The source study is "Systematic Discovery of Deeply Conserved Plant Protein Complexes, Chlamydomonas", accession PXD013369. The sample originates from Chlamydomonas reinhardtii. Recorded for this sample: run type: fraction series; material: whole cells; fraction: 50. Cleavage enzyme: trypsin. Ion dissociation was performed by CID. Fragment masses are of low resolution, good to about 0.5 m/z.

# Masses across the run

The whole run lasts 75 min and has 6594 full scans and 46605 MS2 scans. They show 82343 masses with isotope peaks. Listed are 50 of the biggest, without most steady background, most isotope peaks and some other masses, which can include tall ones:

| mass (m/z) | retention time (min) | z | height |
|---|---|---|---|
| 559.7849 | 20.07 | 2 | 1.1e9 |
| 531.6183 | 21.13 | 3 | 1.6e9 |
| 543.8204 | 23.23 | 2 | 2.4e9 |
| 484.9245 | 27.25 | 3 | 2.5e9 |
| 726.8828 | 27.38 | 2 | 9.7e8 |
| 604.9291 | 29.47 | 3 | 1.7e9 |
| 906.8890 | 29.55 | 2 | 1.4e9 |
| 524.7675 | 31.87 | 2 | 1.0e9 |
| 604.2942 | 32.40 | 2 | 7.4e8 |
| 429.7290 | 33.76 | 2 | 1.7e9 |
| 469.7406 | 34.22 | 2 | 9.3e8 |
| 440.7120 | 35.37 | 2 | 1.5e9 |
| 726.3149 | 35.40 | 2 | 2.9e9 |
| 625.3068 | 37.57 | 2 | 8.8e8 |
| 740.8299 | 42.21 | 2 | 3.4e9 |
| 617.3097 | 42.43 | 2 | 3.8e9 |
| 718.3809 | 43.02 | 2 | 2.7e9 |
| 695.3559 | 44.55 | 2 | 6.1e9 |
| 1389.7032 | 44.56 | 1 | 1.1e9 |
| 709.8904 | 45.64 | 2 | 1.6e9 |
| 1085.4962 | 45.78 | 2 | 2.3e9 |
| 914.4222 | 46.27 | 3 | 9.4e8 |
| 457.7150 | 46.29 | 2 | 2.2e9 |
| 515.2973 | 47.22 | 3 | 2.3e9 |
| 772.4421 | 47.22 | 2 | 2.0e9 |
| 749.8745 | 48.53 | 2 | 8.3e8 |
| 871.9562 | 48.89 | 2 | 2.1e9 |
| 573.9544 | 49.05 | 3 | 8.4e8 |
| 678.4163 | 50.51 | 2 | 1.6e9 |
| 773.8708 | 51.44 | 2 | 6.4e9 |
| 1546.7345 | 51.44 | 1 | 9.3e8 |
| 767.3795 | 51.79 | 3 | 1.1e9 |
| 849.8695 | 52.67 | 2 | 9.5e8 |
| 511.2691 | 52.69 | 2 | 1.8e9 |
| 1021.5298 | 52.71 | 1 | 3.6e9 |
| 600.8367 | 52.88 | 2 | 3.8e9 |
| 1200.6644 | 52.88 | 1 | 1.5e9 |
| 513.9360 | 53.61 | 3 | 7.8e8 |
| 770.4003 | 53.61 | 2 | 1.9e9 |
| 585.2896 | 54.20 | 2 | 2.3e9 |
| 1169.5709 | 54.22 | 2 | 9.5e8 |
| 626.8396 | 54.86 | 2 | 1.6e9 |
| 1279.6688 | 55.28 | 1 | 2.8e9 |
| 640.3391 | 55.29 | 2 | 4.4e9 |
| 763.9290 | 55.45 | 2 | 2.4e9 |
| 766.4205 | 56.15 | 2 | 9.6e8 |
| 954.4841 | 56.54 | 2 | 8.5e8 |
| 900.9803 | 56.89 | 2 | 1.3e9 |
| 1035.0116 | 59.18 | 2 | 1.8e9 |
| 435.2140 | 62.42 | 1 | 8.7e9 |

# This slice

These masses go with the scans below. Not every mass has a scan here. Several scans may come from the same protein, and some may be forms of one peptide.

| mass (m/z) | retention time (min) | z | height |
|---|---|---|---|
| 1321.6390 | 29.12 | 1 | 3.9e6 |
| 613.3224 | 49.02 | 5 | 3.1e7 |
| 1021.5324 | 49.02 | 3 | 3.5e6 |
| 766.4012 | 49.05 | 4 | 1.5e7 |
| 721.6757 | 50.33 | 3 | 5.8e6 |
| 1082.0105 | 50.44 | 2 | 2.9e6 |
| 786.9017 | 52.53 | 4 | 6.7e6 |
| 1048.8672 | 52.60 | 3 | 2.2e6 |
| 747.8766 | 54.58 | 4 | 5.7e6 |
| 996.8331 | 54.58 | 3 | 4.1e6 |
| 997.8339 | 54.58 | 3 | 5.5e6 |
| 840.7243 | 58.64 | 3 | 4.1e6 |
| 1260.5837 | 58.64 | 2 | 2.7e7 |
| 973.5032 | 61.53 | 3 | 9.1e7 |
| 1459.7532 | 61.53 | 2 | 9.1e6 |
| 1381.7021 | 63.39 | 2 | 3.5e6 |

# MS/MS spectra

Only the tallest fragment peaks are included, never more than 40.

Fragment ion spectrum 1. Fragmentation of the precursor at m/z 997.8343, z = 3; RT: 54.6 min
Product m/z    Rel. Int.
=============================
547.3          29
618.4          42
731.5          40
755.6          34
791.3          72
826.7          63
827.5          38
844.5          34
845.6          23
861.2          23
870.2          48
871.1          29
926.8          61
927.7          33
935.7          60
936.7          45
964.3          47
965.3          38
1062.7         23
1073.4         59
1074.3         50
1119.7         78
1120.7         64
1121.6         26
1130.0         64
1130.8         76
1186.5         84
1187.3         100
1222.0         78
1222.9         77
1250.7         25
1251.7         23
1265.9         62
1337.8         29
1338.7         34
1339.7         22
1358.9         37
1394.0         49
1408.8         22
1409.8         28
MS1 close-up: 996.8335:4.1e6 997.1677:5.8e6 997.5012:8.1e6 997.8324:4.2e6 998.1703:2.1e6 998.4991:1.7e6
Match: HIRPDVSTC(+57.02)C(+57.02)IGLAASMGAFILASGQAGK at M+3 - good, 90%
Labelled peaks: 1186.5 (b22(2+)) | 1119.7 (y12) | 1222.0 (b23(2+)) | 791.3 (b14(2+) or b22(3+)) | 1120.7 (y12 iso1) | 1130.0 (b21(2+)) | 826.7 (b15(2+)) | 935.7 (b17(2+)) | 1073.4 (b20(2+)) | 870.2 (b16(2+)) | 964.3 (b18(2+)) | 618.4 (y7) | 731.5 (y8) | 755.6 (b13(2+)) | 844.5 (y9) | 547.3 (y6) | 1337.8 (y14) | 1250.7 (y13) | 1251.7 (y13 iso1) | 1062.7 (y11) | 861.2 (b16-18(2+)) | 845.6 (y9 iso1) | 1408.8 (y15)

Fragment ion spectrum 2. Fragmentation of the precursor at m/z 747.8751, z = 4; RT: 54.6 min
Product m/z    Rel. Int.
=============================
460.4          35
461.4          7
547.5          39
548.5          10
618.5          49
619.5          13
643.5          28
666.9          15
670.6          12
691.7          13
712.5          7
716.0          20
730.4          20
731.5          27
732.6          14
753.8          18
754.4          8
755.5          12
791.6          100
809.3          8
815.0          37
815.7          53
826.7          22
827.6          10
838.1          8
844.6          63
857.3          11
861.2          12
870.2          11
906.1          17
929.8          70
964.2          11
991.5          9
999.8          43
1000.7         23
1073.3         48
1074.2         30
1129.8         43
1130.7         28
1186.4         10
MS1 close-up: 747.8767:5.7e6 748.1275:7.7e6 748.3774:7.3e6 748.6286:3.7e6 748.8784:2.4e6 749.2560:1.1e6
Match: HIRPDVSTC(+57.02)C(+57.02)IGLAASMGAFILASGQAGK - good, 90%
Labelled peaks: 844.6 (y9) | 618.5 (y7) | 1073.3 (b20(2+)) | 1129.8 (b21(2+)) | 999.8 (b19(2+)) | 547.5 (y6) | 815.0 (b23(3+)) | 460.4 (y5) | 731.5 (y8) | 826.7 (b15(2+)) | 716.0 (b20(3+)) | 753.8 (b21(3+)) | 666.9 (b19(3+)) | 732.6 (y8 iso1) | 755.5 (b13(2+)) | 670.6 (b11(2+)) | 861.2 (b16-18(2+)) | 964.2 (b18(2+)) | 870.2 (b16(2+)) | 548.5 (y6 iso1) | 1186.4 (b22(2+)) | 461.4 (y5 iso1)

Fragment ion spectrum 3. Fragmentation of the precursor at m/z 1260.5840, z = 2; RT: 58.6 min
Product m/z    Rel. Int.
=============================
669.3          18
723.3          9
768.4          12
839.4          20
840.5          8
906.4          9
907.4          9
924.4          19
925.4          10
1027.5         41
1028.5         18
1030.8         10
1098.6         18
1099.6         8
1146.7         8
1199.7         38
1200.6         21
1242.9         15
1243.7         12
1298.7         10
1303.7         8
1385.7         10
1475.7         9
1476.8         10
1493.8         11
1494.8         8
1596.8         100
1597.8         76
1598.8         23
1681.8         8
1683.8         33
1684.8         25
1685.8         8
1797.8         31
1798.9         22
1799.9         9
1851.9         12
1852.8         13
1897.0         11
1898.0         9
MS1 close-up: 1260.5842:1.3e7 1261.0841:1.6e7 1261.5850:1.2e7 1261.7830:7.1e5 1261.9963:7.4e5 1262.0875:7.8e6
Match: DITMYVNSPGGSVTAGMAVFDTMR - firm, 99%
Labelled peaks: 1596.8 (y16) | 1597.8 (y16 iso1) | 1027.5 (y9) | 1199.7 (y11) | 1683.8 (y17) | 1797.8 (y18) | 1684.8 (y17 iso1) | 1798.9 (y18 iso1) | 1200.6 (y11 iso1) | 839.4 (y7) | 924.4 (b8) | 1098.6 (y10) | 669.3 (y5) | 1028.5 (y9 iso1) | 1852.8 (b19 iso1) | 768.4 (y6) | 1851.9 (b19) | 1493.8 (b15) | 1897.0 (y19) | 1030.8 (y20(2+)) | 1298.7 (y12) | 1476.8 (b15-17) | 925.4 (b8 iso1) | 1385.7 (y13) | 907.4 (b8-17) | 1475.7 (b15-18) | 723.3 (b6) | 1898.0 (y19 iso1) | 906.4 (b8-18) | 840.5 (y7 iso1) | 1681.8 (b17) | 1494.8 (b15 iso1) | 1303.7 (b13-18) | 1099.6 (y10 iso1) | 1146.7 (y22(2+))

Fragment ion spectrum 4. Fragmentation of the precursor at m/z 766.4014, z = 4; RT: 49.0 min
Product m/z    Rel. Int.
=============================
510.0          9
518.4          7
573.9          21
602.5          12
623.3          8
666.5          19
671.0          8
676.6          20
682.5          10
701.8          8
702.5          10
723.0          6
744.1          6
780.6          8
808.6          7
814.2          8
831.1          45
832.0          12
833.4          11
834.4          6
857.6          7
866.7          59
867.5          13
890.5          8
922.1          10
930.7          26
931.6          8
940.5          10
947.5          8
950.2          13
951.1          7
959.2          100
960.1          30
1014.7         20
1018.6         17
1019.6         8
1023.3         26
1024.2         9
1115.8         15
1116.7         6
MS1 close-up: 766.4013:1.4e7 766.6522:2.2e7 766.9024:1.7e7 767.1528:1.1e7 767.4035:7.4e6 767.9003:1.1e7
Match: IMIHQPLGGAQGQATDIEIQANEILHHK - firm, 99%
Labelled peaks: 959.2 (y17(2+)) | 866.7 (y15(2+) or b17(2+)) | 831.1 (y14(2+)) | 930.7 (y16(2+)) | 1023.3 (y18(2+)) | 573.9 (b11(2+)) | 666.5 (b13(2+) or y11(2+)) | 1018.6 (b10) | 1115.8 (y21(2+)) | 602.5 (b12(2+)) | 833.4 (b7) | 940.5 (y26(3+)) | 682.5 (y18(3+)) | 510.0 (b10(2+)) | 623.3 (b5) | 814.2 (y23(3+)) | 1019.6 (b10 iso1) | 701.8 (b14(2+)) | 947.5 (b9) | 780.6 (y13(2+)) | 834.4 (b7 iso1) | 723.0 (y12(2+))

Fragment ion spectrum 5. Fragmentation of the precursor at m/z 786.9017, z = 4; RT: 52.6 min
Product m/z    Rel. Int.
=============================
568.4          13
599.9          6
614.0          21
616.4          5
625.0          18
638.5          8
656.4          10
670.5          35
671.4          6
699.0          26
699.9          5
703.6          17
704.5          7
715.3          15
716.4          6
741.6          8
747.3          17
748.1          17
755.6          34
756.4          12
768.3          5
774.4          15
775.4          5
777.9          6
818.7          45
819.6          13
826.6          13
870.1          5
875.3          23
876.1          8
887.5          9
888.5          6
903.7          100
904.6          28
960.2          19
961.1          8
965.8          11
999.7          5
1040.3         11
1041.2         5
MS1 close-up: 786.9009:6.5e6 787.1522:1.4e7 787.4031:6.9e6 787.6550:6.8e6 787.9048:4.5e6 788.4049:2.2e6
Compared with scan 2, the neutral mass is about 156.11 Da heavier. Recurring here: scan 2's b11(2+), b13(2+), b15(2+), b16(2+) and b19(2+). Shifted by that mass: scan 2's y5 to 616.4 (y6 here), y6 to 703.6 (y7 here), y7 to 774.4 (y8 here), y8 to 887.5 (y9 here).
Match: HIRPDVSTC(+57.02)C(+57.02)IGLAASMGAFILASGQAGKR - firm, 99%
Labelled peaks: 903.7 (y19(2+)) | 818.7 (y17(2+)) | 670.5 (b11(2+)) | 755.6 (b13(2+)) | 699.0 (b12(2+)) | 875.3 (y18(2+)) | 614.0 (b10(2+)) | 960.2 (y20(2+)) | 747.3 (y15(2+) or y22(3+)) | 703.6 (y7) | 774.4 (y8) | 826.6 (b15(2+)) | 1040.3 (y21(2+)) | 965.8 (y28(3+)) | 887.5 (y9) | 638.5 (y13(2+)) | 704.5 (y7 iso1) | 775.4 (y8 iso1) | 999.7 (b19(2+)) | 616.4 (y6) | 870.1 (b16(2+))

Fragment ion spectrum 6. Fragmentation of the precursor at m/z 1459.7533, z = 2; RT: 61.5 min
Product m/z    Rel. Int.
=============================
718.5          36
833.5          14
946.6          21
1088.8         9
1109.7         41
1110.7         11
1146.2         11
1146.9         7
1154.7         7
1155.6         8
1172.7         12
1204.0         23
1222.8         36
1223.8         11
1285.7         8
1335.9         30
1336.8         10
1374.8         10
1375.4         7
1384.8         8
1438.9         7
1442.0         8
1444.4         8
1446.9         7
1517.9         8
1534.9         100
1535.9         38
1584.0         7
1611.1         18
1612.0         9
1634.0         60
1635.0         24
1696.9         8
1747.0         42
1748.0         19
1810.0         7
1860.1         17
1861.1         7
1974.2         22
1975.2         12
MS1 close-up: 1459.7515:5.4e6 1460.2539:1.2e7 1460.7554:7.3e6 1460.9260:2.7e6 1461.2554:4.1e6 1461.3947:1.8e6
Match: LGGAVDDDMANLLVAQLLYLDSVDNKR - firm, 99%
Labelled peaks: 1534.9 (y13) | 1634.0 (y14) | 1747.0 (y15) | 1109.7 (y9) | 1535.9 (y13 iso1) | 1222.8 (y10) | 718.5 (y6) | 1335.9 (y11) | 1635.0 (y14 iso1) | 1204.0 (y21(2+)) | 1974.2 (y17) | 946.6 (y8) | 1748.0 (y15 iso1) | 1860.1 (y16) | 833.5 (y7) | 1975.2 (y17 iso1) | 1172.7 (b12) | 1146.2 (y20(2+)) | 1223.8 (y10 iso1) | 1110.7 (y9 iso1) | 1374.8 (y25(2+)) | 1336.8 (y11 iso1) | 1088.8 (y19(2+)) | 1384.8 (b14) | 1285.7 (b13) | 1517.9 (y13-17) | 1155.6 (b12-17) | 1696.9 (b17) | 1438.9 (b15-17) | 1861.1 (y16 iso1) | 1584.0 (b16) | 1154.7 (b12-18) | 1446.9 (y12-17) | 1810.0 (b18)

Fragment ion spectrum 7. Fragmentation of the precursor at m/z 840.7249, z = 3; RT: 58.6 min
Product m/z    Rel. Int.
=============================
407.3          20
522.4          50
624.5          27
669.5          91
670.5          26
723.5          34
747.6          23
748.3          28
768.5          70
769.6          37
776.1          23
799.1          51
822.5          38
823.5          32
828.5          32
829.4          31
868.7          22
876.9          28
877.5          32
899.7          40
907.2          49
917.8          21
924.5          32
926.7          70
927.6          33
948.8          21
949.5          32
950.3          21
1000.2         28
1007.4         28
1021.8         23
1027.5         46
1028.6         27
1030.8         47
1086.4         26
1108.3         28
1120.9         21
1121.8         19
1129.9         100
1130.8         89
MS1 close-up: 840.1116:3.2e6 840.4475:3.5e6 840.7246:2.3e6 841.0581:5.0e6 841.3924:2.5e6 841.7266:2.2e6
Same neutral mass as scan 3, at another charge and at about the same time. Shared peaks include scan 3's b6, b8, y5, y6, y9 and y20(2+).
Match: DITMYVNSPGGSVTAGMAVFDTMR - good, 90%
Labelled peaks: 669.5 (y5) | 926.7 (b19(2+)) | 768.5 (y6) | 799.1 (y16(2+)) | 522.4 (y4) | 1030.8 (y20(2+)) | 1027.5 (y9) | 899.7 (y18(2+)) | 769.6 (y6 iso1) | 723.5 (b6) | 924.5 (b8) | 1000.2 (b20(2+)) | 876.9 (b18(2+)) | 1108.3 (b22(2+)) | 1028.6 (y9 iso1) | 624.5 (b5) | 670.5 (y5 iso1) | 776.1 (b16(2+)) | 747.6 (b15(2+)) | 1021.8 (y20-18(2+)) | 917.8 (b19-18(2+)) | 407.3 (y3)

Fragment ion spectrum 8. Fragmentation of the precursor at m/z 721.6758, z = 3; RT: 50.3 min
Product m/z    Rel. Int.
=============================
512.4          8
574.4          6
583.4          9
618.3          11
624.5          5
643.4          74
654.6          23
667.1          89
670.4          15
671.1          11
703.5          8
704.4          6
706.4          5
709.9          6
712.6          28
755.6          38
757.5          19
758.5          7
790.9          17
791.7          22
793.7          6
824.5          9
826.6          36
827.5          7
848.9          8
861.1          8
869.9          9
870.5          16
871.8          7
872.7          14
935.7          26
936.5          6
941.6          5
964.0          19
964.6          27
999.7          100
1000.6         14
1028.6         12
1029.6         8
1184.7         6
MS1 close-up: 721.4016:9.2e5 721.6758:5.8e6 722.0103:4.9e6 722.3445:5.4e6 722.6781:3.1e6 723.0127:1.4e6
Compared with scan 2, the neutral mass is about 825.47 Da lighter. Recurring here: scan 2's b11(2+), b13(2+), b15(2+), b18(2+), b19(2+) and b19(3+).
Match: HIRPDVSTC(+57.02)C(+57.02)IGLAASMGAF - good, 90%
Labelled peaks: 999.7 (b19(2+)) | 667.1 (b19(3+)) | 643.4 (b18(3+)) | 755.6 (b13(2+)) | 826.6 (b15(2+)) | 935.7 (b17(2+)) | 654.6 (y7) | 964.0 (b18(2+)) | 790.9 (b14(2+)) | 670.4 (b11(2+)) | 824.5 (y9) | 583.4 (y6) | 512.4 (y5) | 861.1 (b16-18(2+))

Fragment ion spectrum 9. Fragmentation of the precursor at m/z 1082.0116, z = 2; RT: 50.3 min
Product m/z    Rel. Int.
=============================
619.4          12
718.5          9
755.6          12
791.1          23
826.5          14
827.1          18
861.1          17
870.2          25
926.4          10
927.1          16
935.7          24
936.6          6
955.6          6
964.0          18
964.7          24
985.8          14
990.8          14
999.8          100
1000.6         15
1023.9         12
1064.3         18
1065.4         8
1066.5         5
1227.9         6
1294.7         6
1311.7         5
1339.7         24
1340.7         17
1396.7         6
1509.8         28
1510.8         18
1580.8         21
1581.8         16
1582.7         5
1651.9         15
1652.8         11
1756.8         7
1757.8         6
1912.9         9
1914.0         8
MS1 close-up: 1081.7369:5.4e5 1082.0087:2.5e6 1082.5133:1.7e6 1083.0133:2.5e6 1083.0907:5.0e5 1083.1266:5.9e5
Same neutral mass as scan 8, at another charge and at about the same time. Shared peaks include scan 8's b13(2+), b14(2+), b15(2+), b17(2+), b18(2+) and b19(2+).
Match: HIRPDVSTC(+57.02)C(+57.02)IGLAASMGAF - firm, 99%
Labelled peaks: 999.8 (b19(2+)) | 1509.8 (b13) | 870.2 (b16(2+)) | 1339.7 (b11) | 935.7 (b17(2+)) | 791.1 (b14(2+)) | 1580.8 (b14) | 964.0 (b18(2+)) | 1510.8 (b13 iso1) | 1340.7 (b11 iso1) | 1581.8 (b14 iso1) | 1651.9 (b15) | 826.5 (b15(2+)) | 619.4 (b5) | 755.6 (b13(2+)) | 1652.8 (b15 iso1) | 1912.9 (y18) | 718.5 (b6) | 1914.0 (y18 iso1) | 1756.8 (y17) | 1757.8 (y17 iso1) | 1396.7 (b12) | 1066.5 (b9) | 1311.7 (a11)

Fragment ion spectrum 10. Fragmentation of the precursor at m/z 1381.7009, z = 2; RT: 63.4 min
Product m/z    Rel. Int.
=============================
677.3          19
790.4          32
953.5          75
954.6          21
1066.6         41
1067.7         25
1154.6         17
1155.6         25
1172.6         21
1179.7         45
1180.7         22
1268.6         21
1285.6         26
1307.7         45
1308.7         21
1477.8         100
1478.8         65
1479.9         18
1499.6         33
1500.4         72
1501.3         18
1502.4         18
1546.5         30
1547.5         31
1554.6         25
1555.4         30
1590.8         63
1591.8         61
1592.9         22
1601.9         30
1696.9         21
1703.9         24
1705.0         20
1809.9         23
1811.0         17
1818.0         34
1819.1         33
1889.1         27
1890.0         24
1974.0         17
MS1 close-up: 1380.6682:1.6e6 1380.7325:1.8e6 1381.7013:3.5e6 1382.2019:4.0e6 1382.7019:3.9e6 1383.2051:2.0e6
Against scan 6, the neutral mass is about 156.10 Da lighter. The peaks in common include scan 6's b12, b13, b17 and b18. Moved by the same mass: that scan's y7 to 677.3 (y6 here), y8 to 790.4 (y7 here), y9 to 953.5 (y8 here), y10 to 1066.6 (y9 here), y11 to 1179.7 (y10 here).
Match: LGGAVDDDMANLLVAQLLYLDSVDNK - good, 90%
Labelled peaks: 1477.8 (y13) | 953.5 (y8) | 1478.8 (y13 iso1) | 1590.8 (y14) | 1591.8 (y14 iso1) | 1307.7 (y11) | 1179.7 (y10) | 1066.6 (y9) | 1818.0 (y16) | 1819.1 (y16 iso1) | 790.4 (y7) | 1889.1 (y17) | 1285.6 (b13) | 1067.7 (y9 iso1) | 1155.6 (b12-17) | 1890.0 (y17 iso1) | 1703.9 (y15) | 1809.9 (b18) | 1180.7 (y10 iso1) | 1268.6 (b13-17) | 1172.6 (b12) | 1308.7 (y11 iso1) | 1696.9 (b17) | 954.6 (y8 iso1) | 1705.0 (y15 iso1) | 677.3 (y6) | 1811.0 (b18 iso1) | 1154.6 (b12-18)

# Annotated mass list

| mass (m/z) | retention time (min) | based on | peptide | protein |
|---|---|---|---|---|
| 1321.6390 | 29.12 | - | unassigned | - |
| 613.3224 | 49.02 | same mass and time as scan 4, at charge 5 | IMIHQPLGGAQGQATDIEIQANEILHHK | ATP-dependent Clp protease proteolytic subunit (A8IL21) |
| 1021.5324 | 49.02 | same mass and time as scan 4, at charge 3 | IMIHQPLGGAQGQATDIEIQANEILHHK | ATP-dependent Clp protease proteolytic subunit (A8IL21) |
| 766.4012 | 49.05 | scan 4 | IMIHQPLGGAQGQATDIEIQANEILHHK | ATP-dependent Clp protease proteolytic subunit (A8IL21) |
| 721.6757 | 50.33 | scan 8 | HIRPDVSTC(+57.02)C(+57.02)IGLAASMGAF | ATP-dependent Clp protease proteolytic subunit (A8IL21) |
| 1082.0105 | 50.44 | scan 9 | HIRPDVSTC(+57.02)C(+57.02)IGLAASMGAF | ATP-dependent Clp protease proteolytic subunit (A8IL21) |
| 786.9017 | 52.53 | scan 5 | HIRPDVSTC(+57.02)C(+57.02)IGLAASMGAFILASGQAGKR | ATP-dependent Clp protease proteolytic subunit (A8IL21) |
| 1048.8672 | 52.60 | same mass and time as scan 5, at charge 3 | HIRPDVSTC(+57.02)C(+57.02)IGLAASMGAFILASGQAGKR | ATP-dependent Clp protease proteolytic subunit (A8IL21) |
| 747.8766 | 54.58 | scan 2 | HIRPDVSTC(+57.02)C(+57.02)IGLAASMGAFILASGQAGK | ATP-dependent Clp protease proteolytic subunit (A8IL21) |
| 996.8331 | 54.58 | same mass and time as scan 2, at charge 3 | HIRPDVSTC(+57.02)C(+57.02)IGLAASMGAFILASGQAGK | ATP-dependent Clp protease proteolytic subunit (A8IL21) |
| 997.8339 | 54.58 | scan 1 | HIRPDVSTC(+57.02)C(+57.02)IGLAASMGAFILASGQAGK at M+3 | ATP-dependent Clp protease proteolytic subunit (A8IL21) |
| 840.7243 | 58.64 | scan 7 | DITMYVNSPGGSVTAGMAVFDTMR | ATP-dependent Clp protease proteolytic subunit (A8IL21) |
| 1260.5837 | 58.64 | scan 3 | DITMYVNSPGGSVTAGMAVFDTMR | ATP-dependent Clp protease proteolytic subunit (A8IL21) |
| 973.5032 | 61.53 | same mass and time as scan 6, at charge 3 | LGGAVDDDMANLLVAQLLYLDSVDNKR | ATP-dependent Clp protease proteolytic subunit (A8IL21) |
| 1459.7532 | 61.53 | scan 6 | LGGAVDDDMANLLVAQLLYLDSVDNKR | ATP-dependent Clp protease proteolytic subunit (A8IL21) |
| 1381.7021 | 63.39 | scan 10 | LGGAVDDDMANLLVAQLLYLDSVDNK | ATP-dependent Clp protease proteolytic subunit (A8IL21) |

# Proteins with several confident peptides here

- Scans 1, 2, 3, 4, 5, 6, 7, 8, 9 and 10: 7 peptides of ATP-dependent Clp protease proteolytic subunit (CHLRE_12g486100v5, A8IL21). These scans cover residues 83-163 and 171-198 of its 256 residues.